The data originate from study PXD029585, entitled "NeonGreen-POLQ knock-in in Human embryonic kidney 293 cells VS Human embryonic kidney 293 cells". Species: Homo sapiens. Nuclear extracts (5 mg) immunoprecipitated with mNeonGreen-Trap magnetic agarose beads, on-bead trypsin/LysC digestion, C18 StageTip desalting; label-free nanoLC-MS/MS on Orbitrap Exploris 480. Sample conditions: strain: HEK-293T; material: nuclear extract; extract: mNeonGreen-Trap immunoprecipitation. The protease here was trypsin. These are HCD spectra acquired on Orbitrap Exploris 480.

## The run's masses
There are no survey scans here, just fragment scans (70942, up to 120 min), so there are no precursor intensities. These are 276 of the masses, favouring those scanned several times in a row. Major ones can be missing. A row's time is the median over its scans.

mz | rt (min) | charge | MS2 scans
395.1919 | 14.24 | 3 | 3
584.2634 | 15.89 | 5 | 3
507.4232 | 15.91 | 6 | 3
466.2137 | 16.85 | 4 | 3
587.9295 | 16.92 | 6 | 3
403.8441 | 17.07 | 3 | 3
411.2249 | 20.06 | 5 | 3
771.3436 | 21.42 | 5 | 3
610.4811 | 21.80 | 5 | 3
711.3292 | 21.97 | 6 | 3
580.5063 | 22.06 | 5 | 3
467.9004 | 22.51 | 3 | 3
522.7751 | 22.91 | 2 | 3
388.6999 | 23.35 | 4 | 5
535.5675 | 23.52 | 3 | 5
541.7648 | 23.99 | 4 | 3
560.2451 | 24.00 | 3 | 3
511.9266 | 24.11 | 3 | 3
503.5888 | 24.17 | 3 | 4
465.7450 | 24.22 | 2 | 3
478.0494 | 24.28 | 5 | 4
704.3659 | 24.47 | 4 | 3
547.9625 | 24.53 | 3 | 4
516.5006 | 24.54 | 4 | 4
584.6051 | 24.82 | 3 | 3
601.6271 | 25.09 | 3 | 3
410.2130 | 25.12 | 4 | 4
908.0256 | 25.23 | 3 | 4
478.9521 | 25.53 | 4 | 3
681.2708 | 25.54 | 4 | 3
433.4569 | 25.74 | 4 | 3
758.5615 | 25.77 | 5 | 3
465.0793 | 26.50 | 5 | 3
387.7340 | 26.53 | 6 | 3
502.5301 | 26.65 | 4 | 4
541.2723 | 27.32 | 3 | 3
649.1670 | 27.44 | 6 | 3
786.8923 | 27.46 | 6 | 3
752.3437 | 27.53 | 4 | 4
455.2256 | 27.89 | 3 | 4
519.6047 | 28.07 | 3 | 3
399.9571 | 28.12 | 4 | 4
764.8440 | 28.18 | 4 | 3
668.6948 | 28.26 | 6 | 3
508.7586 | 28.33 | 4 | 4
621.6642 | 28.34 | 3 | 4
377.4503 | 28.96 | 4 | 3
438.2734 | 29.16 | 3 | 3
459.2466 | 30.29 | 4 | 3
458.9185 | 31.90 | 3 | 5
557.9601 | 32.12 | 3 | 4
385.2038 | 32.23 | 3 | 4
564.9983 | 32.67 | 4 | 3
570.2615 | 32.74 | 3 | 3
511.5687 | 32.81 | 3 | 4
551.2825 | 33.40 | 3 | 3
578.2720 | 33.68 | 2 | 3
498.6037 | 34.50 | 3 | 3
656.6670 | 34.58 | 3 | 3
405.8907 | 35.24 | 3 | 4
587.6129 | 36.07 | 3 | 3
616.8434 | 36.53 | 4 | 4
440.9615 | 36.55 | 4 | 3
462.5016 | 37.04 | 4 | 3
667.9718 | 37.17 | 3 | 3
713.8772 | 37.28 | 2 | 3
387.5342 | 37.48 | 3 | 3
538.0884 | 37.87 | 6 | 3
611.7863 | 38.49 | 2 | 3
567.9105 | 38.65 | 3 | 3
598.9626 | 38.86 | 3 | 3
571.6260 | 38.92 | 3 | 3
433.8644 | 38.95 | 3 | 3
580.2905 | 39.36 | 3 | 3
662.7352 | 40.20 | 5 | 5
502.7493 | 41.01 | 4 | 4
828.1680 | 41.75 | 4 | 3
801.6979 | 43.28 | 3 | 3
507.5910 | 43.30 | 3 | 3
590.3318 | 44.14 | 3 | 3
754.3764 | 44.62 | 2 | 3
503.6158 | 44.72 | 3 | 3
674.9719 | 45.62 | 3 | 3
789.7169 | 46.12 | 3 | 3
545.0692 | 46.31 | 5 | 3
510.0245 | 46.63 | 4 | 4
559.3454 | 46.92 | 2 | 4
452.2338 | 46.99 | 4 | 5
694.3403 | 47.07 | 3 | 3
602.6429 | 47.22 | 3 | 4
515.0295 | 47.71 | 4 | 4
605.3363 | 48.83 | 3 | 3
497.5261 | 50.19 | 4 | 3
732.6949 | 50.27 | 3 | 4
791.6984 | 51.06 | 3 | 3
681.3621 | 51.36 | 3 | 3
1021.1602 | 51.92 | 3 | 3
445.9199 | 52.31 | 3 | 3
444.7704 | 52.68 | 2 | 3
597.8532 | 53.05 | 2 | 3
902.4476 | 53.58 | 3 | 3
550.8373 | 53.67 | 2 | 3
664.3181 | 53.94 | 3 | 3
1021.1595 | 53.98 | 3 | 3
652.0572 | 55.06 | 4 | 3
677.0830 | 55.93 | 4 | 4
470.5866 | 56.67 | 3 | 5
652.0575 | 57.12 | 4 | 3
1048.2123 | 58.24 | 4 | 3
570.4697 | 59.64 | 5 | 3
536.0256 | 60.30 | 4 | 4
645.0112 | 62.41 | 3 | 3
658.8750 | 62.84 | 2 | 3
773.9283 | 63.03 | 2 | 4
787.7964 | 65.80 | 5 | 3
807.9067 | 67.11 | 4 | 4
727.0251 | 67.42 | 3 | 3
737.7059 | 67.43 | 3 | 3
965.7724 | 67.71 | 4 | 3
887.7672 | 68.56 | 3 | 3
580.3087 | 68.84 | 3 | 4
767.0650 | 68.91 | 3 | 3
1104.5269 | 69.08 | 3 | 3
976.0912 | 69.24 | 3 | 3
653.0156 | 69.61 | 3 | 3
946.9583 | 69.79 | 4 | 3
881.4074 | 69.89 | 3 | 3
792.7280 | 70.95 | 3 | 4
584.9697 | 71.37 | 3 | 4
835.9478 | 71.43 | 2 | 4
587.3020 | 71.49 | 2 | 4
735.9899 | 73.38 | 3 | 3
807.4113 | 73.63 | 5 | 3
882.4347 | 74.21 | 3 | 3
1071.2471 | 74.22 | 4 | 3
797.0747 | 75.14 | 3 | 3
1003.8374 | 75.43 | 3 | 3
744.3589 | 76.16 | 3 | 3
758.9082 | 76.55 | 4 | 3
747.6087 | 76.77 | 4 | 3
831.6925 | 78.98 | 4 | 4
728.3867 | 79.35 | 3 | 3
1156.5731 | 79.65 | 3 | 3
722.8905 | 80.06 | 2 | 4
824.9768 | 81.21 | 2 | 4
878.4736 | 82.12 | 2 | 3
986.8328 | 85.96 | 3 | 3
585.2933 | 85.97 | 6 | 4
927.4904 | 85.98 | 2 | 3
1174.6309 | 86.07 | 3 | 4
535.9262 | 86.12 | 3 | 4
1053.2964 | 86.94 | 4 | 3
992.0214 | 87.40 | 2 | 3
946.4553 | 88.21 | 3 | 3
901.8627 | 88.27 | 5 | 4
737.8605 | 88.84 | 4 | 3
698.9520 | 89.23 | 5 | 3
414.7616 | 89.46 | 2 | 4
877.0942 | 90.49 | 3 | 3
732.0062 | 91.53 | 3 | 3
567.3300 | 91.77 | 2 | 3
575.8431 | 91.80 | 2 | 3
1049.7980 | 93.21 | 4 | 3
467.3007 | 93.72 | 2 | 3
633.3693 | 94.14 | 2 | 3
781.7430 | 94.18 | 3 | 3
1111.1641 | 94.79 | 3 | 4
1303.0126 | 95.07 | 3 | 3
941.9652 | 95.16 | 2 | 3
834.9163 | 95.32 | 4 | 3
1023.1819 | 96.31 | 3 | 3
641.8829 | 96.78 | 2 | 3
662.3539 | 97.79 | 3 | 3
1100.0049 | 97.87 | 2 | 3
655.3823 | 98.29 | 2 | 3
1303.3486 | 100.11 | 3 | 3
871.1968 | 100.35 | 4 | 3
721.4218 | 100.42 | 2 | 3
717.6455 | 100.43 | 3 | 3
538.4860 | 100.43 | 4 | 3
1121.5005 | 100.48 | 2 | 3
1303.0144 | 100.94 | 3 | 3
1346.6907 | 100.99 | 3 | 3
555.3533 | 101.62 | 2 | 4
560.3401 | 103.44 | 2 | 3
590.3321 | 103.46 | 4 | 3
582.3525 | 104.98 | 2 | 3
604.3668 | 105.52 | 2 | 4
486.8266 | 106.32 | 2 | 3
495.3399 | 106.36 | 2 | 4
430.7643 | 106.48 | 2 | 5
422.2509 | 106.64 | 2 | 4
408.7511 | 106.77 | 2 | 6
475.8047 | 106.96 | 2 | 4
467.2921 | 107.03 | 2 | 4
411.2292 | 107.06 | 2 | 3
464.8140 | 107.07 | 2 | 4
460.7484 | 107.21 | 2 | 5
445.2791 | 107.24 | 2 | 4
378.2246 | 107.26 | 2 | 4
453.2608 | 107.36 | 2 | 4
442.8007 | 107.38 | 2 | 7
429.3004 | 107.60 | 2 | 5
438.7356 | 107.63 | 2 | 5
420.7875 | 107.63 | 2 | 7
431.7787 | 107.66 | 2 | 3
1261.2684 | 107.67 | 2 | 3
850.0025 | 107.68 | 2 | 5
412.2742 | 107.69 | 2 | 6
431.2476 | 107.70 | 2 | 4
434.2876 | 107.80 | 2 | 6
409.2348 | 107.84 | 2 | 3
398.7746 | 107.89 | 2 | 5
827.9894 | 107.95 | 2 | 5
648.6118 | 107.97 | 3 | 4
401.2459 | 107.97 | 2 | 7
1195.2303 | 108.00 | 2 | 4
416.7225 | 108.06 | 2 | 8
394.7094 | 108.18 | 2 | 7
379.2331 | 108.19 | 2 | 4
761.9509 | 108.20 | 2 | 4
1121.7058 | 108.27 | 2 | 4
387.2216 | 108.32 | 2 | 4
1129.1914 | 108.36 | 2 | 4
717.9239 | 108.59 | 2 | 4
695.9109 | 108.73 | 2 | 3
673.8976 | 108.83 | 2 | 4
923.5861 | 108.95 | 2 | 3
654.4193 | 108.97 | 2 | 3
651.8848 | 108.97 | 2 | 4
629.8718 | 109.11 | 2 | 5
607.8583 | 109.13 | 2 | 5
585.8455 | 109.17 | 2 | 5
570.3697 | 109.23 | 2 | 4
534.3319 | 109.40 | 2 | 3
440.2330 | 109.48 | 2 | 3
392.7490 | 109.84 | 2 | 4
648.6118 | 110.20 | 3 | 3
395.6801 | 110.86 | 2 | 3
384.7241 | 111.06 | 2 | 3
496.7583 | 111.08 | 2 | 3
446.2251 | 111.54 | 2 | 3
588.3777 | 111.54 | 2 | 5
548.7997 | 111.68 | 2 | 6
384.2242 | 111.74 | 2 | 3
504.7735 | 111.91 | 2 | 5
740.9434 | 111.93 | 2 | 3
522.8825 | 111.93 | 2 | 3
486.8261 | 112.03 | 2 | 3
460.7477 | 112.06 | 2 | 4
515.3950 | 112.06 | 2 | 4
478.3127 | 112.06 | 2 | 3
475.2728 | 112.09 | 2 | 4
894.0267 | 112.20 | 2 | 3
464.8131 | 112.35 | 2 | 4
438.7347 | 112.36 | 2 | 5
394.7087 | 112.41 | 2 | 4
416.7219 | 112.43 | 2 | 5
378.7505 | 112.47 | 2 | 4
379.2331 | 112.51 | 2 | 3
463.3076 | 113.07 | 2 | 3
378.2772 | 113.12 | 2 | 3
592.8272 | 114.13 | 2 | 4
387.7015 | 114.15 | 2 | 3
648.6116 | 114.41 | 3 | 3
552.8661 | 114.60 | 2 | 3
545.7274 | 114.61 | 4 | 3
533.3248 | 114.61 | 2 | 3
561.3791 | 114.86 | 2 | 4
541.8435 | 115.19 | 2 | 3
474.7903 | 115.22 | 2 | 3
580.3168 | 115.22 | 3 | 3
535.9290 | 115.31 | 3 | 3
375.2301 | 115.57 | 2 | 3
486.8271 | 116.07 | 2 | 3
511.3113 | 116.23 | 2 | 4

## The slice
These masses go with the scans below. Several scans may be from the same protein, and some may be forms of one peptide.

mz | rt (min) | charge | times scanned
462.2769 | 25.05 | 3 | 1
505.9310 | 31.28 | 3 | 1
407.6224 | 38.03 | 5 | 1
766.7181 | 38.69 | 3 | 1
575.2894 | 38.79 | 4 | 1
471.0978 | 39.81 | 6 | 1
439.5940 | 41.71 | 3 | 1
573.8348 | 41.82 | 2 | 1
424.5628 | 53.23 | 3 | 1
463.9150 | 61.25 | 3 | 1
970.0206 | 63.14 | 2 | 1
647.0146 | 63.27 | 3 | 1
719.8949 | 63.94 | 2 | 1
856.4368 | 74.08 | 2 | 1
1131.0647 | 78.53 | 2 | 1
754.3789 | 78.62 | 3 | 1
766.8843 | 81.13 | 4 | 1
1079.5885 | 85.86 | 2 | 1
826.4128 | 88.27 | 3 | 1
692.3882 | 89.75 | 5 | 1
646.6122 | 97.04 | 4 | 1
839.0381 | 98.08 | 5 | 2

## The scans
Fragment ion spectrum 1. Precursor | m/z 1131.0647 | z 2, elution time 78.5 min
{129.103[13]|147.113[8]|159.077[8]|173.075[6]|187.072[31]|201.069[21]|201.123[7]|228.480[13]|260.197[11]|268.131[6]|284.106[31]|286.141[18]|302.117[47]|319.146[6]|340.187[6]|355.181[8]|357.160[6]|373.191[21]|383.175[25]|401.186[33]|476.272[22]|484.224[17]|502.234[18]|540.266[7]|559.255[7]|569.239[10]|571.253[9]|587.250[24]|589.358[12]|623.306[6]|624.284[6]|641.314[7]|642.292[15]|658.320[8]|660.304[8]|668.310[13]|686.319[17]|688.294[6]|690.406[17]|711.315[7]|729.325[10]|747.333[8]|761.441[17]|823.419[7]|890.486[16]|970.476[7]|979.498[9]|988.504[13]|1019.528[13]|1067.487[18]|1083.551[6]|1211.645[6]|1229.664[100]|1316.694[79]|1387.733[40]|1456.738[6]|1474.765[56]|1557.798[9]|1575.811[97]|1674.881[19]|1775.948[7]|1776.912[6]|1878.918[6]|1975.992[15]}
Peak assignments:
147.113 → y_1
260.197 → y_2
476.272 → y_4
589.358 → y_5
690.406 → y_6
761.441 → y_7
890.486 → y_8
1019.528 → y_9
1229.664 → y_11
1316.694 → y_12
1387.733 → y_13
1474.765 → y_14
1575.811 → y_15
1674.881 → y_16
1975.992 → y_19
988.504 → y_19²⁺
187.072 → b_2
286.141 → b_3
587.250 → b_6
686.319 → b_7
129.103 → y_1-H2O
1211.645 → y_11-H2O
1557.798 → y_15-H2O
979.498 → y_19-H2O²⁺
268.131 → b_3-H2O
569.239 → b_6-H2O
668.310 → b_7-H2O
159.077 → a_2
559.255 → a_6
658.320 → a_7
173.075 → internal PC-CO
201.069 → internal PC
201.123 → internal TV
284.106 → internal PCT-H2O
302.117 → internal PCT
340.187 → internal PLE
401.186 → internal VPCT
502.234 → internal PCTVT
540.266 → internal PLEEA
641.314 → internal PLEEAT
Top candidate: GEVPCTVTSASPLEEATLSELK
Chance of being right: 99%
Source protein: ATP synthase peripheral stalk subunit OSCP, mitochondrial (ATP5PO, P48047)

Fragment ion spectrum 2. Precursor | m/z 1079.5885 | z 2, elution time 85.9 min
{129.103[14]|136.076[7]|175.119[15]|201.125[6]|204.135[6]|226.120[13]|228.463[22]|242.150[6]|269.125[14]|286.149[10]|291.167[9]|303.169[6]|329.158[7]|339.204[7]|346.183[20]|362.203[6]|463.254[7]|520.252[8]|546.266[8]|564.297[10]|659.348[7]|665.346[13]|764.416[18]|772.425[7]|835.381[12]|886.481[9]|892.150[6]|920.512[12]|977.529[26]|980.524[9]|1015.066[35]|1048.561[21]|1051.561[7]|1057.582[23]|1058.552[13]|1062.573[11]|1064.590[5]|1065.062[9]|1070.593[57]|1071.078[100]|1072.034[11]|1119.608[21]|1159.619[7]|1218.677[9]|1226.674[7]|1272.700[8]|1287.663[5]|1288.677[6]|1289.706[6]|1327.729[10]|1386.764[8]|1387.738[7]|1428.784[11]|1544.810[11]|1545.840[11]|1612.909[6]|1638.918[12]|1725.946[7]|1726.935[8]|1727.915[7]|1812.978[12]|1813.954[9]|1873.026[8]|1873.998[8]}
Peak assignments:
175.119 → y_1
346.183 → y_3
546.266 → y_5
659.348 → y_6
772.425 → y_7
886.481 → y_8
1226.674 → y_11
1327.729 → y_12
1428.784 → y_13
1638.918 → y_15
1725.946 → y_16
1873.026 → y_17
1015.066 → y_18²⁺
286.149 → b_2
520.252 → b_4
1159.619 → b_10
1272.700 → b_11
1386.764 → b_12
1612.909 → b_14
1812.978 → b_16
329.158 → y_3-NH3
269.125 → b_2-NH3
1070.593 → prec-H2O²⁺
1071.078 → prec-NH3²⁺
1726.935 → y_16 M+1
Top candidate: ERFSPLTTNLINLLAENGR
Chance of being right: 99%
Source protein: ATP synthase peripheral stalk subunit OSCP, mitochondrial (ATP5PO, P48047)

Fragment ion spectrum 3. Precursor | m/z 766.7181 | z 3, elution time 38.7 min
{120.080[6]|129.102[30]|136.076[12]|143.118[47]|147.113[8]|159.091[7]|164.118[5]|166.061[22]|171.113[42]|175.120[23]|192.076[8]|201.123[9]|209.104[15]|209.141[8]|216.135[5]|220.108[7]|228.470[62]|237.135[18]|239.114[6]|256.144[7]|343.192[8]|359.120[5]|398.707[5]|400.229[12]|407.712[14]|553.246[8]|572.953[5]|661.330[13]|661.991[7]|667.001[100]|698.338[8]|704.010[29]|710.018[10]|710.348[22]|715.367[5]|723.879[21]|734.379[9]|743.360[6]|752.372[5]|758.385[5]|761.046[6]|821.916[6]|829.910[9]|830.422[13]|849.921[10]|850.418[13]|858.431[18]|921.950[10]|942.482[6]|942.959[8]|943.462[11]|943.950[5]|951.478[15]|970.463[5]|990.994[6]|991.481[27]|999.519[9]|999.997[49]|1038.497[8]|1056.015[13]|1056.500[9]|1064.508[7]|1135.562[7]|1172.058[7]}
Peak assignments:
175.120 → y_1
400.229 → y_3
343.192 → y_5²⁺
407.712 → y_6²⁺
943.462 → y_7
723.879 → y_11²⁺
829.910 → y_13²⁺
858.431 → y_14²⁺
951.478 → y_15²⁺
999.997 → y_16²⁺
667.001 → y_16³⁺
1064.508 → y_17²⁺
710.018 → y_17³⁺
171.113 → b_2
398.707 → y_6-H2O²⁺
715.367 → y_11-NH3²⁺
849.921 → y_14-NH3²⁺
942.482 → y_15-H2O²⁺
942.959 → y_15-NH3²⁺
990.994 → y_16-H2O²⁺
991.481 → y_16-NH3²⁺
1056.015 → y_17-NH3²⁺
143.118 → a_2
761.046 → prec-NH3³⁺
159.091 → imm(W)
710.348 → y_17³⁺ M+1
850.418 → y_14-NH3²⁺ M+1
Top candidate: AVEPWGPDLHRPEEREPQR
Chance of being right: 99%
Source protein: Zinc finger protein 48 (ZNF48, Q96MX3)

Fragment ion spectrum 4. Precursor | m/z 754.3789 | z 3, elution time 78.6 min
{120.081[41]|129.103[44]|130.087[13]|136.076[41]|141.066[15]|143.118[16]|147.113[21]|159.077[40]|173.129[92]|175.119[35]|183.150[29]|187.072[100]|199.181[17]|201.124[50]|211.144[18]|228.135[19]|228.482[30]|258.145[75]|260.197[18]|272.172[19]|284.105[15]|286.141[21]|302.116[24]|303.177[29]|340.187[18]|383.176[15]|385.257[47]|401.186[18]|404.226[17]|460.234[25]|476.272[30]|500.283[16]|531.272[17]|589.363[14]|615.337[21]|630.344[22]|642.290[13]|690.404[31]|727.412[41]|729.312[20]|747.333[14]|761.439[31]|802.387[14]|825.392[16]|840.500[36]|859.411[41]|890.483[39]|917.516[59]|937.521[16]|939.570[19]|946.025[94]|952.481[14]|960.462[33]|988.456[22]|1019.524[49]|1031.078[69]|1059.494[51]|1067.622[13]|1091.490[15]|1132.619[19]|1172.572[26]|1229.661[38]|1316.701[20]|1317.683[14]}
Same neutral mass as scan 1, in a different charge state and at about the same time. Shared peaks include that scan's y_4, y_5, y_6, y_7, y_8, y_9, y_11 and y_12.
Peak assignments:
147.113 → y_1
260.197 → y_2
476.272 → y_4
589.363 → y_5
690.404 → y_6
761.439 → y_7
890.483 → y_8
1019.524 → y_9
1132.619 → y_10
1229.661 → y_11
615.337 → y_11²⁺
1316.701 → y_12
187.072 → b_2
286.141 → b_3
129.103 → y_1-H2O
130.087 → y_1-NH3
159.077 → a_2
258.145 → a_3
284.105 → internal PCT-H2O
302.116 → internal PCT
340.187 → internal PLE
401.186 → internal VPCT
Top candidate: GEVPCTVTSASPLEEATLSELK
Chance of being right: 99%
Source protein: ATP synthase peripheral stalk subunit OSCP, mitochondrial (ATP5PO, P48047)
Probable second peptide in the scan: SLGLGPGERVEVQVLNIDIPR, charge 3, m/z 754.43; its peaks: y_1 175.119, b_2 201.124, y_2 272.172, y_3 385.257, y_4 500.283, y_6 727.412, y_7 840.500, y_8 939.570, y_9 1067.622

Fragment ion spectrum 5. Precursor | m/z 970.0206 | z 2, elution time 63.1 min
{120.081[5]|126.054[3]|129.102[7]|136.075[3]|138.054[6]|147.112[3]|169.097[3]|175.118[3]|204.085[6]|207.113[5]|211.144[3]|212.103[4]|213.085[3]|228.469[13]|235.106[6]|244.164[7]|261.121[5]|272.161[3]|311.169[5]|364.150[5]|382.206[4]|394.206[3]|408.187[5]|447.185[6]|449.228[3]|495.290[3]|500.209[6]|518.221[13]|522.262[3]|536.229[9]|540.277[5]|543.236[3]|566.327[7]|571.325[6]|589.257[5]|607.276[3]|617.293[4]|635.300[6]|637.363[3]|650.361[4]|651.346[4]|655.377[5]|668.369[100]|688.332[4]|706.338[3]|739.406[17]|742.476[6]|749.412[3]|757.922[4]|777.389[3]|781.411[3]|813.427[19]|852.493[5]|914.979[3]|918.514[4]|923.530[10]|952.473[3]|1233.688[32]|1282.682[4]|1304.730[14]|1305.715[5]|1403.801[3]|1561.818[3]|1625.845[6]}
Peak assignments:
147.112 → y_1
571.325 → y_5
668.369 → y_6
739.406 → y_7
852.493 → y_8
923.530 → y_9
1233.688 → y_12
1304.730 → y_13
1403.801 → y_14
235.106 → b_2
364.150 → b_3
536.229 → b_5
635.300 → b_6
706.338 → b_7
129.102 → y_1-H2O
651.346 → y_6-NH3
447.185 → b_4-H2O
518.221 → b_5-H2O
617.293 → b_6-H2O
688.332 → b_7-H2O
207.113 → a_2
169.097 → internal AP
212.103 → internal PN
272.161 → internal TAV
311.169 → internal PNV
382.206 → internal VAPN
394.206 → internal PPAQ
495.290 → internal PNVAL
522.262 → internal PPAQQ
566.327 → internal PNVALA
120.081 → imm(F)
Top candidate: SFETAVAPNVALAPPAQQK
Chance of being right: 99%
Source protein: Ski oncogene (SKI, P12755)

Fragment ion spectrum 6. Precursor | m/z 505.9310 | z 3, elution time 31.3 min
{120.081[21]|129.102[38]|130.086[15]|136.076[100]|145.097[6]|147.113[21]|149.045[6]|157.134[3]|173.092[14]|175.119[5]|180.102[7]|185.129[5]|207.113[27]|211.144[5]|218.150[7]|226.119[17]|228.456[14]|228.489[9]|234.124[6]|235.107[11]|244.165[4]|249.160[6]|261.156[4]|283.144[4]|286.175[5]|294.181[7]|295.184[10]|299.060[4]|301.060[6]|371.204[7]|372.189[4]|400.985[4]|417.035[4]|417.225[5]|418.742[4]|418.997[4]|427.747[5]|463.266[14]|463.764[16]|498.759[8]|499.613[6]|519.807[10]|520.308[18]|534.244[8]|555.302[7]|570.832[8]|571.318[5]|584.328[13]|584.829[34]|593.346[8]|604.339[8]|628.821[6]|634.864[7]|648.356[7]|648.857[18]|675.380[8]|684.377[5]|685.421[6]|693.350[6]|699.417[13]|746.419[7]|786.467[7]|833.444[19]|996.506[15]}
Peak assignments:
147.113 → y_1
261.156 → y_2
604.339 → y_5
675.380 → y_6
746.419 → y_7
833.444 → y_8
417.225 → y_8²⁺
996.506 → y_9
498.759 → y_9²⁺
555.302 → y_10²⁺
235.107 → b_2
129.102 → y_1-H2O
130.086 → y_1-NH3
371.204 → y_3-H2O
372.189 → y_3-NH3
207.113 → a_2
286.175 → internal TAL
136.076 → imm(Y)
Top candidate: YATALYSAASKQNK
Chance of being right: 99%
Source protein: ATP synthase peripheral stalk subunit OSCP, mitochondrial (ATP5PO, P48047)

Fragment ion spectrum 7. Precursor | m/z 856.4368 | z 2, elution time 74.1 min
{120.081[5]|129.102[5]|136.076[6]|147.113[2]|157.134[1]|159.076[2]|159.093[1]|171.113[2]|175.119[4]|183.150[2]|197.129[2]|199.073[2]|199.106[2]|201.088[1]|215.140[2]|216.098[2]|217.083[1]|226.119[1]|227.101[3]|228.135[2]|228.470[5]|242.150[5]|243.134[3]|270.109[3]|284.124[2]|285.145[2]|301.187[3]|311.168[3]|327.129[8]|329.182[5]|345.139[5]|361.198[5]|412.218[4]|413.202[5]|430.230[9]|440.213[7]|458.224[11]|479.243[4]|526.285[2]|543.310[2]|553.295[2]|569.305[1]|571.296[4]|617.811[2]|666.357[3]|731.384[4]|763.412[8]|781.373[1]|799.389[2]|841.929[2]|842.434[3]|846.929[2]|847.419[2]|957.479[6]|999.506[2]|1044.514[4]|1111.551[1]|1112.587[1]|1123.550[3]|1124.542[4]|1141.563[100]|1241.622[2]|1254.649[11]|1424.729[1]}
Peak assignments:
175.119 → y_1
361.198 → y_2
731.384 → y_5
957.479 → y_7
479.243 → y_7²⁺
1044.514 → y_8
1141.563 → y_9
1254.649 → y_10
217.083 → b_2
345.139 → b_4
458.224 → b_5
1123.550 → y_9-H2O
1124.542 → y_9-NH3
199.073 → b_2-H2O
270.109 → b_3-H2O
327.129 → b_4-H2O
440.213 → b_5-H2O
553.295 → b_6-H2O
430.230 → a_5
847.419 → prec-H2O²⁺
159.076 → internal SA
171.113 → internal GL
199.106 → internal PE-CO
215.140 → internal EL-CO
216.098 → internal SAG
227.101 → internal PE
242.150 → internal LQ
243.134 → internal EL
329.182 → internal SAGL
159.093 → imm(W)
Top candidate: ESAGLIPSPELQEWR
Chance of being right: 99%
Source protein: 55 kDa erythrocyte membrane protein (MPP1, Q00013)

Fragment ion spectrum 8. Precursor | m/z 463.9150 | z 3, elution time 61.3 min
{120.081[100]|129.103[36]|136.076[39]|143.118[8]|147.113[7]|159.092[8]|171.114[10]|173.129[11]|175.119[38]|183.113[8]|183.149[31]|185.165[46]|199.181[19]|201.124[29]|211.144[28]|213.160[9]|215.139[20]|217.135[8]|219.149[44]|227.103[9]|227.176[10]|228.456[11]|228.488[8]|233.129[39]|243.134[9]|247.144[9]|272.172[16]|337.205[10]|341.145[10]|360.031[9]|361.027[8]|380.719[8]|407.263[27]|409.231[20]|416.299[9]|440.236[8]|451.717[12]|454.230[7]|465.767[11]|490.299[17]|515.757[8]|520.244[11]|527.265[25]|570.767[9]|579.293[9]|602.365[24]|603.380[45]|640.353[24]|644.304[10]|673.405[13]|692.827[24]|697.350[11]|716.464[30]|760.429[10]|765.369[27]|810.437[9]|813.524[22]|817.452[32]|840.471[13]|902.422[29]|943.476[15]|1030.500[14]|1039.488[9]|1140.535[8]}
Peak assignments:
175.119 → y_1
440.236 → y_3
527.265 → y_4
640.353 → y_5
840.471 → y_7
943.476 → y_8
1030.500 → y_9
515.757 → y_9²⁺
247.144 → b_2
219.149 → a_2
120.081 → imm(F)
Top candidate: FVLSCSLLSHQR
Chance of being right: 99%
Source protein: Zinc finger protein 48 (ZNF48, Q96MX3)

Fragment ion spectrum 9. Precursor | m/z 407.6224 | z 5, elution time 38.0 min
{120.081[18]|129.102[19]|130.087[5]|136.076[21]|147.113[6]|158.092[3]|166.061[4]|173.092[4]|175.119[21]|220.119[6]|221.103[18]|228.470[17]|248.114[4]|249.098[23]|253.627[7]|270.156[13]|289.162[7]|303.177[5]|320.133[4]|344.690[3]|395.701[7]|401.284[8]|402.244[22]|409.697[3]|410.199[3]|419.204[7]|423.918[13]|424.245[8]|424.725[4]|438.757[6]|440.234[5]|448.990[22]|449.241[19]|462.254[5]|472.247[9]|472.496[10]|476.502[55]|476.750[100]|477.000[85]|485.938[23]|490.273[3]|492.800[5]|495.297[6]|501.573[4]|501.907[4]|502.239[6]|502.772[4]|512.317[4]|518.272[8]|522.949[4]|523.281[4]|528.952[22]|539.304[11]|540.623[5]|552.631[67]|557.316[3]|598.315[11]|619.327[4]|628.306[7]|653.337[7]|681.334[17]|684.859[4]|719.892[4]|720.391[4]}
Peak assignments:
175.119 → y_1
401.284 → y_3
492.800 → y_8²⁺
557.316 → y_9²⁺
423.918 → y_10³⁺
462.254 → y_11³⁺
485.938 → y_12³⁺
528.952 → y_13³⁺
552.631 → y_14³⁺
598.315 → y_15³⁺
158.092 → y_1-NH3
719.892 → y_12-NH3²⁺
720.391 → y_12-NH3²⁺ M+1
Top candidate: LQHAEADREQLRADLLR
Chance of being right: 99%
Source protein: Ski oncogene (SKI, P12755)

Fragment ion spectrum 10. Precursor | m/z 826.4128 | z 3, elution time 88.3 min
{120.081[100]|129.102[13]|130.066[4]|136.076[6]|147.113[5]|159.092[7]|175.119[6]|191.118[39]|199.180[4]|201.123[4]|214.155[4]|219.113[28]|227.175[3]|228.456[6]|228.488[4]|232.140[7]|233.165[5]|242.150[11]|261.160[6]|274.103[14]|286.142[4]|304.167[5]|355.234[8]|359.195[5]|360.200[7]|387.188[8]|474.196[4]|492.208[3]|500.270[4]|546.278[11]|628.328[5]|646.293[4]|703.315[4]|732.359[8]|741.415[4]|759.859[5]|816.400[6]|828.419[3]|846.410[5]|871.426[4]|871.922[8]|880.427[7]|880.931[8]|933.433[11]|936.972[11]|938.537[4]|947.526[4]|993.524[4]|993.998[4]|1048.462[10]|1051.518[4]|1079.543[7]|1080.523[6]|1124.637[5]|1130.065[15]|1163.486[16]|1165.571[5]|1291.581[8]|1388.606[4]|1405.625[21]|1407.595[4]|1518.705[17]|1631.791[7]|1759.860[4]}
Peak assignments:
175.119 → y_1
232.140 → y_2
360.200 → y_3
546.278 → y_4
732.359 → y_5
846.410 → y_6
933.433 → y_7
1048.462 → y_8
1163.486 → y_9
1291.581 → y_10
646.293 → y_10²⁺
1405.625 → y_11
703.315 → y_11²⁺
1518.705 → y_12
759.859 → y_12²⁺
1631.791 → y_13
816.400 → y_13²⁺
1759.860 → y_14
880.427 → y_14²⁺
936.972 → y_15²⁺
993.524 → y_16²⁺
1079.543 → y_18²⁺
1130.065 → y_19²⁺
1165.571 → y_20²⁺
219.113 → b_2
492.208 → b_5
1388.606 → y_11-NH3
871.426 → y_14-H2O²⁺
871.922 → y_14-NH3²⁺
474.196 → b_5-H2O
828.419 → b_8-H2O
191.118 → a_2
199.180 → internal II-CO
214.155 → internal IQ-CO
227.175 → internal II
242.150 → internal IQ
274.103 → internal TGD
286.142 → internal GDI
355.234 → internal IIQ
387.188 → internal TGDI
120.081 → imm(F)
159.092 → imm(W)
880.931 → y_14²⁺ M+1
Top candidate: FATGDIIQIINKDDSNWWQGR
Chance of being right: 99%
Source protein: 55 kDa erythrocyte membrane protein (MPP1, Q00013)

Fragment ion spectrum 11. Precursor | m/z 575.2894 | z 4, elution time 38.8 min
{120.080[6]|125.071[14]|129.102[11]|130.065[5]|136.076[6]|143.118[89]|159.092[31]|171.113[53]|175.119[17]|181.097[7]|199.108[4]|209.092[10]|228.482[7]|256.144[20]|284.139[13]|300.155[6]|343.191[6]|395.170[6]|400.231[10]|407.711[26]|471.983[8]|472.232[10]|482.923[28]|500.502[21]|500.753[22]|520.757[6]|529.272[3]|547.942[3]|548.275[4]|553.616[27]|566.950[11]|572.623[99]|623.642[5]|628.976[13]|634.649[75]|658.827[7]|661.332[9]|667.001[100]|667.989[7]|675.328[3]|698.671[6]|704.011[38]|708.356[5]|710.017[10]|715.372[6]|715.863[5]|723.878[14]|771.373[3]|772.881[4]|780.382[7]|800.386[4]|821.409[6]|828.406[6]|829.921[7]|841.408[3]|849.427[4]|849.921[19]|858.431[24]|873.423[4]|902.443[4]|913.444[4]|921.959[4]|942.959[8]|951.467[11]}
The same neutral mass as scan 3, at another charge and at about the same time. Shared peaks include scan 3's y_5²⁺, y_6²⁺, y_11²⁺, y_13²⁺, y_14²⁺, y_15²⁺, y_16³⁺ and y_17³⁺.
Peak assignments:
175.119 → y_1
400.231 → y_3
529.272 → y_4
343.191 → y_5²⁺
407.711 → y_6²⁺
472.232 → y_7²⁺
520.757 → y_8²⁺
723.878 → y_11²⁺
482.923 → y_11³⁺
829.921 → y_13²⁺
553.616 → y_13³⁺
858.431 → y_14²⁺
572.623 → y_14³⁺
951.467 → y_15²⁺
634.649 → y_15³⁺
667.001 → y_16³⁺
500.502 → y_16⁴⁺
710.017 → y_17³⁺
171.113 → b_2
300.155 → b_3
658.827 → y_10-NH3²⁺
715.372 → y_11-NH3²⁺
772.881 → y_12-NH3²⁺
821.409 → y_13-NH3²⁺
849.427 → y_14-H2O²⁺
849.921 → y_14-NH3²⁺
942.959 → y_15-NH3²⁺
143.118 → a_2
256.144 → internal PW-CO
284.139 → internal PW
159.092 → imm(W)
500.753 → y_16⁴⁺ M+1
Top candidate: AVEPWGPDLHRPEEREPQR
Chance of being right: 99%
Source protein: Zinc finger protein 48 (ZNF48, Q96MX3)

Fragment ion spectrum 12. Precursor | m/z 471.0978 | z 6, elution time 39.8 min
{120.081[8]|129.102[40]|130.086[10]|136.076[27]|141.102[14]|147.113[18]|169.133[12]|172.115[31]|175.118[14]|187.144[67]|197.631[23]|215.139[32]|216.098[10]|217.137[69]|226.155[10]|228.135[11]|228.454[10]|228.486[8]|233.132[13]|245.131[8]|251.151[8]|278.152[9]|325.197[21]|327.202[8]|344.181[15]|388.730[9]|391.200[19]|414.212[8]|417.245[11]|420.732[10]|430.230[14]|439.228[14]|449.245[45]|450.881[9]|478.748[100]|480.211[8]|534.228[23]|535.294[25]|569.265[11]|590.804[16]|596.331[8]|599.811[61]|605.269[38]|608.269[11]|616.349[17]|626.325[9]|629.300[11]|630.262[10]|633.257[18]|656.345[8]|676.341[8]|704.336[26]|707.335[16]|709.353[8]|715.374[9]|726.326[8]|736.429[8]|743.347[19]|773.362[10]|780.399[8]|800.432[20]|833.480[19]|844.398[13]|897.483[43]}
Peak assignments:
175.118 → y_1
420.732 → y_7²⁺
325.197 → b_3
616.349 → b_6
388.730 → y_7-CH4SO²⁺
251.151 → b_5-H2O²⁺
Top candidate: ARPPPPSTLLRPHNPPGPVPM[Oxidation]APRPR
Chance of being right: 60%
Source protein: Zinc finger protein 48 (ZNF48, Q96MX3), if the peptide is right

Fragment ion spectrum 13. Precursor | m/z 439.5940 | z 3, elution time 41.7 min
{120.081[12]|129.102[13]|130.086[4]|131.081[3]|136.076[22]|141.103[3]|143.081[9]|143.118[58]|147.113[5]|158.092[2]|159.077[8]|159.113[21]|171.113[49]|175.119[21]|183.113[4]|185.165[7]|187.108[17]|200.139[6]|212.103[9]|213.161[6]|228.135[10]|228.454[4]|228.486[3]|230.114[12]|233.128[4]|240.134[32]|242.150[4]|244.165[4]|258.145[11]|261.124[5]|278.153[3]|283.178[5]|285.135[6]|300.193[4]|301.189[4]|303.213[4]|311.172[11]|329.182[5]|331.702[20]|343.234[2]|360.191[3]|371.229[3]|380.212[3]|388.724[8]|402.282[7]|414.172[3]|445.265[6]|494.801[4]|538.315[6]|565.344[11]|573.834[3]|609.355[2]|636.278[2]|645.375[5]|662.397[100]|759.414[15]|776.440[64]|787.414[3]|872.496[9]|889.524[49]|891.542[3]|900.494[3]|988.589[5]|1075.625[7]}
Peak assignments:
175.119 → y_1
303.213 → y_2
402.282 → y_3
565.344 → y_4
283.178 → y_4²⁺
662.397 → y_5
331.702 → y_5²⁺
776.440 → y_6
388.724 → y_6²⁺
889.524 → y_7
445.265 → y_7²⁺
988.589 → y_8
494.801 → y_8²⁺
1075.625 → y_9
538.315 → y_9²⁺
573.834 → y_10²⁺
609.355 → y_11²⁺
171.113 → b_2
242.150 → b_3
329.182 → b_4
158.092 → y_1-NH3
645.375 → y_5-NH3
759.414 → y_6-NH3
380.212 → y_6-NH3²⁺
872.496 → y_7-NH3
311.172 → b_4-H2O
143.118 → a_2
301.189 → a_4
131.081 → internal AS-CO
143.081 → internal AA
159.077 → internal AS
159.113 → internal SV-CO
185.165 → internal VL-CO
187.108 → internal SV
200.139 → internal LN-CO
212.103 → internal NP
213.161 → internal VL
228.135 → internal LN
230.114 → internal AAS
233.128 → internal PY-CO
240.134 → internal ASV-H2O
258.145 → internal ASV
261.124 → internal PY
300.193 → internal SVL
360.191 → internal PYV
371.229 → internal ASVL
136.076 → imm(Y)
Top candidate: VAASVLNPYVKR
Chance of being right: 99%
Source protein: ATP synthase peripheral stalk subunit OSCP, mitochondrial (ATP5PO, P48047)

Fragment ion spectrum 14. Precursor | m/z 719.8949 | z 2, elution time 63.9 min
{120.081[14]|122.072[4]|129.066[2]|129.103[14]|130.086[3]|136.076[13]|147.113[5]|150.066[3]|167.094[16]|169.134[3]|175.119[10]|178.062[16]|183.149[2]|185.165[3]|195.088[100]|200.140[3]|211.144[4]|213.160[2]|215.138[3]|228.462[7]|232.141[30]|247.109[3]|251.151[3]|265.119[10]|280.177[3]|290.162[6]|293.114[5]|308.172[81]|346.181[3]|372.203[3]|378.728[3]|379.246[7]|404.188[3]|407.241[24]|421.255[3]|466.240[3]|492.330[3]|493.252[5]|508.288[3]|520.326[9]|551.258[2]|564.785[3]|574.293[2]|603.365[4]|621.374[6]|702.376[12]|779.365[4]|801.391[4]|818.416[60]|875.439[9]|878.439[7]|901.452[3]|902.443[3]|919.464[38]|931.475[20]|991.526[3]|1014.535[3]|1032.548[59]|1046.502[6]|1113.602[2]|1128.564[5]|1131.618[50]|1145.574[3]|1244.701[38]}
Peak assignments:
175.119 → y_1
232.141 → y_2
404.188 → y_4
574.293 → y_6
818.416 → y_8
919.464 → y_9
1032.548 → y_10
1131.618 → y_11
1244.701 → y_12
195.088 → b_2
308.172 → b_3
407.241 → b_4
520.326 → b_5
621.374 → b_6
801.391 → y_8-NH3
901.452 → y_9-H2O
902.443 → y_9-NH3
1014.535 → y_10-H2O
1113.602 → y_11-H2O
290.162 → b_3-H2O
603.365 → b_6-H2O
167.094 → a_2
280.177 → a_3
379.246 → a_4
492.330 → a_5
185.165 → internal LV-CO
213.160 → internal LV
215.138 → internal LT
251.151 → internal HL
120.081 → imm(F)
Top candidate: GHLVLTPFGIGDGR
Chance of being right: 99%
Source protein: Zinc finger protein 48 (ZNF48, Q96MX3)

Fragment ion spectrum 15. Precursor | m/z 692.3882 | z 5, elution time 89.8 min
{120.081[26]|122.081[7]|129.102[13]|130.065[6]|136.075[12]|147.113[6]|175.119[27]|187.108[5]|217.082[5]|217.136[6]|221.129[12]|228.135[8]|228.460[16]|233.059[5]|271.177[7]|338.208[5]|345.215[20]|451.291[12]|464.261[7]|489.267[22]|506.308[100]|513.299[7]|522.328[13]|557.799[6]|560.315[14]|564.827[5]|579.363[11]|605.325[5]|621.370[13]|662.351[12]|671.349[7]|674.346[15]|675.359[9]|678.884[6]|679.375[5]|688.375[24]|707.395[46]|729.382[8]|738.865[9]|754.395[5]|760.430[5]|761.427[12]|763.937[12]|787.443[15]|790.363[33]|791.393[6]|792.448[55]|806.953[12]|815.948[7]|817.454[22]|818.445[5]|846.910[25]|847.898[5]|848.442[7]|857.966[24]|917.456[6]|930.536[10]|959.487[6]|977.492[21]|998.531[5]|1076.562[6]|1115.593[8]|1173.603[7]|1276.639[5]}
Peak assignments:
175.119 → y_1
564.827 → y_9²⁺
621.370 → y_10²⁺
678.884 → y_11²⁺
707.395 → y_12²⁺
763.937 → y_13²⁺
792.448 → y_14²⁺
857.966 → y_15²⁺
464.261 → b_5
998.531 → y_8-NH3
729.382 → b_7-H2O
806.953 → b_16-H2O²⁺
228.135 → internal GLG
Top candidate: ALAAHPWKVQVLTAGSLMGLGDIISQQLVERR
Chance of being right: 90%
Source protein: Mitochondrial inner membrane protein Mpv17 (MPV17, P39210)
Probable second peptide in the scan: TFKDLGVTDVLCEACDQLGWTKPTK, charge 4, m/z 692.85; its peaks: y_1 147.113, y_3 345.215, b_6 662.351, y_6 760.430, y_7 817.454, y_8 930.536, b_9 977.492, b_10 1076.562, y_11 1276.639

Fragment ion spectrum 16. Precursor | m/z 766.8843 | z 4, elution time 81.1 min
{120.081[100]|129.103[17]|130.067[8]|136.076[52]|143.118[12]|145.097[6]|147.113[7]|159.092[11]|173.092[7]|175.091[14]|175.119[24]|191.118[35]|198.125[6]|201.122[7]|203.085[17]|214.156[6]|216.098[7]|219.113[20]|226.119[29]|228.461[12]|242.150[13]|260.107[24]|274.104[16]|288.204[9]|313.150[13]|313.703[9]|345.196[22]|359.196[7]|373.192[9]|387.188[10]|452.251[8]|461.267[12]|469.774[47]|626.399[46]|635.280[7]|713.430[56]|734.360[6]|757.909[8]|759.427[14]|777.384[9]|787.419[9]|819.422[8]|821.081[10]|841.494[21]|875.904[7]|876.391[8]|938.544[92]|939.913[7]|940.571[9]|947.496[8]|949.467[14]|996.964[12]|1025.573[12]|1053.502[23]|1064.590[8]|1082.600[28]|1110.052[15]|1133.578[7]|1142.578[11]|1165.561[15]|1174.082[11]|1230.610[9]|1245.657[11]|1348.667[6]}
Compared with scan 10, this peptide measures about 587.29 Da heavier. Shared peaks include scan 10's b_2. Shifted by that mass, divided by the ion's charge: scan 10's y_2 to 819.422 (y_8 here), y_3 to 947.496 (y_9 here), y_4 to 1133.578 (y_10 here), y_11²⁺ to 996.964 (y_17²⁺ here), y_12²⁺ to 1053.502 (y_18²⁺ here).
Peak assignments:
147.113 → y_1
819.422 → y_8
947.496 → y_9
1133.578 → y_10
875.904 → y_15²⁺
996.964 → y_17²⁺
1053.502 → y_18²⁺
1110.052 → y_19²⁺
1174.082 → y_20²⁺
1230.610 → y_21²⁺
949.467 → y_25³⁺
219.113 → b_2
129.103 → y_1-H2O
373.192 → y_7-NH3²⁺
1165.561 → y_20-NH3²⁺
191.118 → a_2
274.104 → internal TGD
387.188 → internal TGDI
120.081 → imm(F)
159.092 → imm(W)
Top candidate: FATGDIIQIINKDDSNWWQGRVEGSSK
Chance of being right: 90%
Source protein: 55 kDa erythrocyte membrane protein (MPP1, Q00013)
Probable second peptide in the scan: MAGIFDVNTCYGSPQSPQLIR, charge 3, m/z 766.37; its peaks: y_1 175.119, b_2 203.085, b_3 260.107, y_2 288.204, y_5 626.399, y_6 713.430, b_7 734.360, y_7 841.494, y_8 938.544, y_9 1025.573, y_10 1082.600, y_11 1245.657, y_12 1348.667

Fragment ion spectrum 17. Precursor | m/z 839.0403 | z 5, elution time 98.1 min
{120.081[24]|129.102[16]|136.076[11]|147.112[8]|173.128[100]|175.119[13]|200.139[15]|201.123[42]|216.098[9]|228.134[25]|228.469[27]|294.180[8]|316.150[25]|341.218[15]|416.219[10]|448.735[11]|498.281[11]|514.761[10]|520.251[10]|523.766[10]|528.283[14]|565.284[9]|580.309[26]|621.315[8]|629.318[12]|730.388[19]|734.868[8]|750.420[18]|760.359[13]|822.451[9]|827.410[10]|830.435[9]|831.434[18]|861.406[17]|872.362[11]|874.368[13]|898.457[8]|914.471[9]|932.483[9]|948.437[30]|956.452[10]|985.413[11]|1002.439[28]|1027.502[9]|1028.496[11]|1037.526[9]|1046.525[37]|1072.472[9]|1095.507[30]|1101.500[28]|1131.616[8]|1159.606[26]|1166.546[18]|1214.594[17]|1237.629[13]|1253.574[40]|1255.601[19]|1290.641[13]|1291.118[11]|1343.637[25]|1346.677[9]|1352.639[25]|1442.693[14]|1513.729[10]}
Against scan 2, this peptide measures about 2033.00 Da heavier. Recurring here: scan 2's b_4, b_10 and y_1.
Peak assignments:
175.119 → y_1
498.281 → y_4
629.318 → y_5
760.359 → y_6
861.406 → y_7
948.437 → y_8
1095.507 → y_9
1166.546 → y_10
1253.574 → y_11
1352.639 → y_12
1346.677 → y_25²⁺
520.251 → b_4
730.388 → b_6
831.434 → b_7
416.219 → b_7²⁺
932.483 → b_8
1046.525 → b_9
523.766 → b_9²⁺
1159.606 → b_10
580.309 → b_10²⁺
750.420 → b_13²⁺
914.471 → b_8-H2O
514.761 → b_9-H2O²⁺
1131.616 → a_10
173.128 → internal LS-CO
200.139 → internal NL-CO
201.123 → internal LS
216.098 → internal TN
228.134 → internal NL
341.218 → internal NLI
120.081 → imm(F)
Top candidate: ERFSPLTTNLINLLAENGRLSNTQGVVSAFSTMMSVHR
Chance of being right: 90%
Source protein: ATP synthase peripheral stalk subunit OSCP, mitochondrial (ATP5PO, P48047)

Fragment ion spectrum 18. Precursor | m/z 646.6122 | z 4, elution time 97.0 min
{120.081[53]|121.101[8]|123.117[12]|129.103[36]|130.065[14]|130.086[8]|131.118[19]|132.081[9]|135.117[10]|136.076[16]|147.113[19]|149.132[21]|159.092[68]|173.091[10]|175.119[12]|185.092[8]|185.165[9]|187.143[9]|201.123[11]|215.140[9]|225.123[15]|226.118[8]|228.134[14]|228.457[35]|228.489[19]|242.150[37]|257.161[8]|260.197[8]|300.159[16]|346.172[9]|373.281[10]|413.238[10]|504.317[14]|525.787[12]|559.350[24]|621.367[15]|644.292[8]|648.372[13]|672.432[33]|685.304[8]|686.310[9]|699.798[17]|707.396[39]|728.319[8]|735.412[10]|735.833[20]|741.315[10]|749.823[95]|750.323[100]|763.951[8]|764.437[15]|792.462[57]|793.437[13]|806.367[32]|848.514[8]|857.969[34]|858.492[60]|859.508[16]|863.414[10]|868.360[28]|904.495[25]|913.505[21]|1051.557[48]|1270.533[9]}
Relative to scan 15, this peptide measures about 874.48 Da lighter. Recurring here: that scan's y_1, y_10²⁺, y_12²⁺ and y_15²⁺.
Peak assignments:
175.119 → y_1
621.367 → y_10²⁺
707.396 → y_12²⁺
857.969 → y_15²⁺
228.134 → b_2
Top candidate: VQVLTAGSLMGLGDIISQQLVERR
Chance of being right: 90%
Source protein: Mitochondrial inner membrane protein Mpv17 (MPV17, P39210)

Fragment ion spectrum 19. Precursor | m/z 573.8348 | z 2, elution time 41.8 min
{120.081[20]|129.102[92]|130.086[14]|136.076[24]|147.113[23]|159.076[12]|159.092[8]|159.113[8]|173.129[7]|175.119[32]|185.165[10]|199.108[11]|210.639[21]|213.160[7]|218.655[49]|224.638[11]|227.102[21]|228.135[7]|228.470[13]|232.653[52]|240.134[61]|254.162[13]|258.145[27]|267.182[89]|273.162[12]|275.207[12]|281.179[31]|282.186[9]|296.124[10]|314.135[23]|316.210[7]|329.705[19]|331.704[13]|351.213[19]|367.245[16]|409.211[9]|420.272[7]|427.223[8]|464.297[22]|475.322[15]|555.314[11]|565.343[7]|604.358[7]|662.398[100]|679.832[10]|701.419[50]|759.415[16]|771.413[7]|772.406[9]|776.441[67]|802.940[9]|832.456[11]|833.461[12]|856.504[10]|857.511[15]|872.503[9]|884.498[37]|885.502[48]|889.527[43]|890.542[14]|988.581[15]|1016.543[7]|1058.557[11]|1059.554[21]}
Against scan 13, the neutral mass is about 170.11 Da lighter. The peaks in common include scan 13's y_1, y_4, y_5, y_5²⁺, y_6 and y_7. Moved by the same mass: scan 13's b_4 to 159.076 (b_2 here).
Peak assignments:
175.119 → y_1
565.343 → y_4
662.398 → y_5
331.704 → y_5²⁺
776.441 → y_6
889.527 → y_7
159.076 → b_2
258.145 → b_3
759.415 → y_6-NH3
872.503 → y_7-NH3
240.134 → b_3-H2O
136.076 → imm(Y)
Top candidate: ASVLNPYVKR
Chance of being right: 99%
Source protein: ATP synthase peripheral stalk subunit OSCP, mitochondrial (ATP5PO, P48047)

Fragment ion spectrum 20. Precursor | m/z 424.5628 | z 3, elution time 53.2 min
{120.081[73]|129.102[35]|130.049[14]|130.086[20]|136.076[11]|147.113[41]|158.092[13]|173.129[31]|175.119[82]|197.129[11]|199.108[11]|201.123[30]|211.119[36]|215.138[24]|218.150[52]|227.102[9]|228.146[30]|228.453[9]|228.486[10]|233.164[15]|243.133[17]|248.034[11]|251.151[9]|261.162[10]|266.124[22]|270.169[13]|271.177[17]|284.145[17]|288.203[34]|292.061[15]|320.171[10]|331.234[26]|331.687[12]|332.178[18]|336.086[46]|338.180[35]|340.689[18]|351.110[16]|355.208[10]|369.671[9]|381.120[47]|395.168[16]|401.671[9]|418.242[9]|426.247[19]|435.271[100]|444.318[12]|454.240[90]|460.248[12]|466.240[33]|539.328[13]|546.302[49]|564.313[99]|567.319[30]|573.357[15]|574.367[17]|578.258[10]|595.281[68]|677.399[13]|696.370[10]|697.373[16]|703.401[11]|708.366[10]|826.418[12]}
Peak assignments:
175.119 → y_1
288.203 → y_2
435.271 → y_3
564.313 → y_4
677.399 → y_5
201.123 → b_2
338.180 → b_3
466.240 → b_4
595.281 → b_5
708.366 → b_6
158.092 → y_1-NH3
271.177 → y_2-NH3
418.242 → y_3-NH3
546.302 → y_4-H2O
320.171 → b_3-H2O
578.258 → b_5-NH3
173.129 → a_2
215.138 → internal EL-CO
233.164 → internal FL-CO
243.133 → internal EL
251.151 → internal LH
261.162 → internal FL
266.124 → internal HQ
395.168 → internal HQE
120.081 → imm(F)
Top candidate: SLHQELEFLR
Chance of being right: 99%
Source protein: Ski oncogene (SKI, P12755)
Probable second peptide in the scan: ARPELEELLAK, charge 3, m/z 423.58; its peaks: y_1 147.113, y_2 218.150, b_2 228.146, y_3 331.234, y_4 444.318, b_4 454.240, y_5 573.357, b_6 696.370

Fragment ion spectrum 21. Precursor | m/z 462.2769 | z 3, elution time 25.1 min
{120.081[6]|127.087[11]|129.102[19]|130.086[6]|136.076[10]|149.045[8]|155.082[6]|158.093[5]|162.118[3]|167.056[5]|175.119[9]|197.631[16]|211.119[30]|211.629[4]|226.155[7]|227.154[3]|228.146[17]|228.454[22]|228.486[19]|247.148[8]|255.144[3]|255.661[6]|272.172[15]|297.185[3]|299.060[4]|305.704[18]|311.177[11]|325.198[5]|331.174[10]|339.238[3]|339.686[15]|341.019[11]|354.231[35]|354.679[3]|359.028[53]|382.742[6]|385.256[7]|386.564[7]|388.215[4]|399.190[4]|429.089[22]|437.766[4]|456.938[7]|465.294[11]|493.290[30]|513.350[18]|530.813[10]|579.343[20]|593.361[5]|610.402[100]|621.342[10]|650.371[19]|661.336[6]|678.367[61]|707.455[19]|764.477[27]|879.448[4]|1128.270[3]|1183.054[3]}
Peak assignments:
175.119 → y_1
272.172 → y_2
385.256 → y_3
513.350 → y_4
610.402 → y_5
305.704 → y_5²⁺
707.455 → y_6
354.231 → y_6²⁺
764.477 → y_7
382.742 → y_7²⁺
530.813 → y_10²⁺
579.343 → y_11²⁺
386.564 → y_11³⁺
228.146 → b_2
325.198 → b_3
211.629 → b_4²⁺
493.290 → b_5
247.148 → b_5²⁺
621.342 → b_6
311.177 → b_6²⁺
678.367 → b_7
339.686 → b_7²⁺
388.215 → b_8²⁺
158.093 → y_1-NH3
255.144 → y_2-NH3
211.119 → b_2-NH3
661.336 → b_7-NH3
331.174 → b_7-NH3²⁺
465.294 → a_5
650.371 → a_7
127.087 → internal GP-CO
155.082 → internal GP
226.155 → internal PK
339.238 → internal PKI
Top candidate: ARPPAQGPPKIPR
Chance of being right: 99%
Source protein: Zinc finger protein 48 (ZNF48, Q96MX3)

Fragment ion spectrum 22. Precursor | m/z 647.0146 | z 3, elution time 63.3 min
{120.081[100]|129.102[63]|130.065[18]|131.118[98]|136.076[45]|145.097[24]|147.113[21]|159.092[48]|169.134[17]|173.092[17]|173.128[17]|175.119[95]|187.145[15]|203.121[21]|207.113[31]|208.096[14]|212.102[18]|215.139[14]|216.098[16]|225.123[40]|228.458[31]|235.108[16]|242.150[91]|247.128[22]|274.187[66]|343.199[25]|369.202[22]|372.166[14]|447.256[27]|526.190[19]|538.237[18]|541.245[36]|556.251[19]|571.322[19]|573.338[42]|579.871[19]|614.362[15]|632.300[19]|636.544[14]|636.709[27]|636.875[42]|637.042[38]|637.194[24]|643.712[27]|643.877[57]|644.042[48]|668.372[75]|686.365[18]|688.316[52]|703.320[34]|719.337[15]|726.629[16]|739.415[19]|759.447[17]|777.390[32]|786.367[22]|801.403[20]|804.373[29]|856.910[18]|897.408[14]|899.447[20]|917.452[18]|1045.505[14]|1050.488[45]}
Same neutral mass as scan 5, in a different charge state and at about the same time. Recurring here: scan 5's b_2, y_1, y_5, y_6 and y_7.
Peak assignments:
147.113 → y_1
571.322 → y_5
668.372 → y_6
739.415 → y_7
235.108 → b_2
917.452 → b_9
129.102 → y_1-H2O
207.113 → a_2
120.081 → imm(F)
Top candidate: SFETAVAPNVALAPPAQQK
Chance of being right: 90%
Source protein: Ski oncogene (SKI, P12755)

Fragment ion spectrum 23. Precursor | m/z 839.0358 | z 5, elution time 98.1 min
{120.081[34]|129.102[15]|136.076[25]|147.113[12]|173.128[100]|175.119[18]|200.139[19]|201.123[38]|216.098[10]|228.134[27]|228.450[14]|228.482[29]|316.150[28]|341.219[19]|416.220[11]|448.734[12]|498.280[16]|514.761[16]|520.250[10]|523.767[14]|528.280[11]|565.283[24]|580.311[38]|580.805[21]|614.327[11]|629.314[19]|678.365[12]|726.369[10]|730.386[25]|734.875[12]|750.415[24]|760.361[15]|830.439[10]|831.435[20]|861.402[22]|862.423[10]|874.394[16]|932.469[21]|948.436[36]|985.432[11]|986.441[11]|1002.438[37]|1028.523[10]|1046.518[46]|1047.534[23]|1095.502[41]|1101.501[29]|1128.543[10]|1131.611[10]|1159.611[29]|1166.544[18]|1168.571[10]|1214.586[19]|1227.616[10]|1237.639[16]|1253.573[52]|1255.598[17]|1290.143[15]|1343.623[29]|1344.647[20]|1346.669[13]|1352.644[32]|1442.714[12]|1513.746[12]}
Same precursor as scan 17 and at about the same time. The peaks in common include scan 17's y_6, y_7, y_8, y_9, y_10, y_11, y_12 and y_25²⁺.
Peak assignments:
175.119 → y_1
498.280 → y_4
629.314 → y_5
760.361 → y_6
861.402 → y_7
948.436 → y_8
1095.502 → y_9
1166.544 → y_10
1253.573 → y_11
1352.644 → y_12
726.369 → y_13²⁺
1290.143 → y_24²⁺
1346.669 → y_25²⁺
520.250 → b_4
730.386 → b_6
831.435 → b_7
416.220 → b_7²⁺
932.469 → b_8
1046.518 → b_9
523.767 → b_9²⁺
1159.611 → b_10
580.311 → b_10²⁺
750.415 → b_13²⁺
1028.523 → b_9-H2O
514.761 → b_9-H2O²⁺
1131.611 → a_10
173.128 → internal LS-CO
200.139 → internal NL-CO
201.123 → internal LS
216.098 → internal TN
228.134 → internal NL
341.219 → internal NLI
120.081 → imm(F)
Top candidate: ERFSPLTTNLINLLAENGRLSNTQGVVSAFSTMMSVHR
Chance of being right: 99%
Source protein: ATP synthase peripheral stalk subunit OSCP, mitochondrial (ATP5PO, P48047)

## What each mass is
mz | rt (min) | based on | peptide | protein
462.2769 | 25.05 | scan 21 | ARPPAQGPPKIPR | ZNF48
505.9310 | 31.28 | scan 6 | YATALYSAASKQNK | ATP5PO
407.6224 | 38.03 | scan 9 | LQHAEADREQLRADLLR | SKI
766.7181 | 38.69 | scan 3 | AVEPWGPDLHRPEEREPQR | ZNF48
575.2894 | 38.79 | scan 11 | AVEPWGPDLHRPEEREPQR | ZNF48
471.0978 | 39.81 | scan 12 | ARPPPPSTLLRPHNPPGPVPM[Oxidation]APRPR (uncertain) | ZNF48, if the peptide is right
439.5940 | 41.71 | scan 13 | VAASVLNPYVKR | ATP5PO
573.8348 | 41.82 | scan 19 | ASVLNPYVKR | ATP5PO
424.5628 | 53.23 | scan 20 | SLHQELEFLR | SKI
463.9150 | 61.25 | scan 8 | FVLSCSLLSHQR | ZNF48
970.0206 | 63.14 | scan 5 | SFETAVAPNVALAPPAQQK | SKI
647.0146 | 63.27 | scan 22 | SFETAVAPNVALAPPAQQK | SKI
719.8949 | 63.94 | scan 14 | GHLVLTPFGIGDGR | ZNF48
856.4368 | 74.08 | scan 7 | ESAGLIPSPELQEWR | MPP1
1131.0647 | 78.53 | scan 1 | GEVPCTVTSASPLEEATLSELK | ATP5PO
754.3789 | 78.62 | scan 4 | GEVPCTVTSASPLEEATLSELK | ATP5PO
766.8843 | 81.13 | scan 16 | FATGDIIQIINKDDSNWWQGRVEGSSK | MPP1
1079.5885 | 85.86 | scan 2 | ERFSPLTTNLINLLAENGR | ATP5PO
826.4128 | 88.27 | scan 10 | FATGDIIQIINKDDSNWWQGR | MPP1
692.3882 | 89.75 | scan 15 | ALAAHPWKVQVLTAGSLMGLGDIISQQLVERR | MPV17
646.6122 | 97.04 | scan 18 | VQVLTAGSLMGLGDIISQQLVERR | MPV17
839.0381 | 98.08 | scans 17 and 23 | ERFSPLTTNLINLLAENGRLSNTQGVVSAFSTMMSVHR | ATP5PO

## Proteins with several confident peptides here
- Scans 1, 2, 4, 6, 13, 17, 19 and 23: 6 peptides of ATP synthase peripheral stalk subunit OSCP, mitochondrial (ATP5PO, P48047). These scans cover residues 41-54, 74-85 and 99-158 of its 213 residues.
- Scans 3, 8, 11, 14 and 21: 4 peptides of Zinc finger protein 48 (ZNF48, Q96MX3). These scans cover residues 4-22, 170-182, 284-295 and 592-605 of its 618 residues. Scan 12 may belong here too.
- Scans 5, 9, 20 and 22: 3 peptides of Ski oncogene (SKI, P12755). These scans cover residues 410-428, 586-595 and 674-690 of its 728 residues.
- Scans 7, 10 and 16: 3 peptides of 55 kDa erythrocyte membrane protein (MPP1, Q00013). These scans cover residues 186-227 of its 466 residues.
- Scans 15 and 18: 2 peptides of Mitochondrial inner membrane protein Mpv17 (MPV17, P39210). These scans cover residues 10-41 of its 176 residues.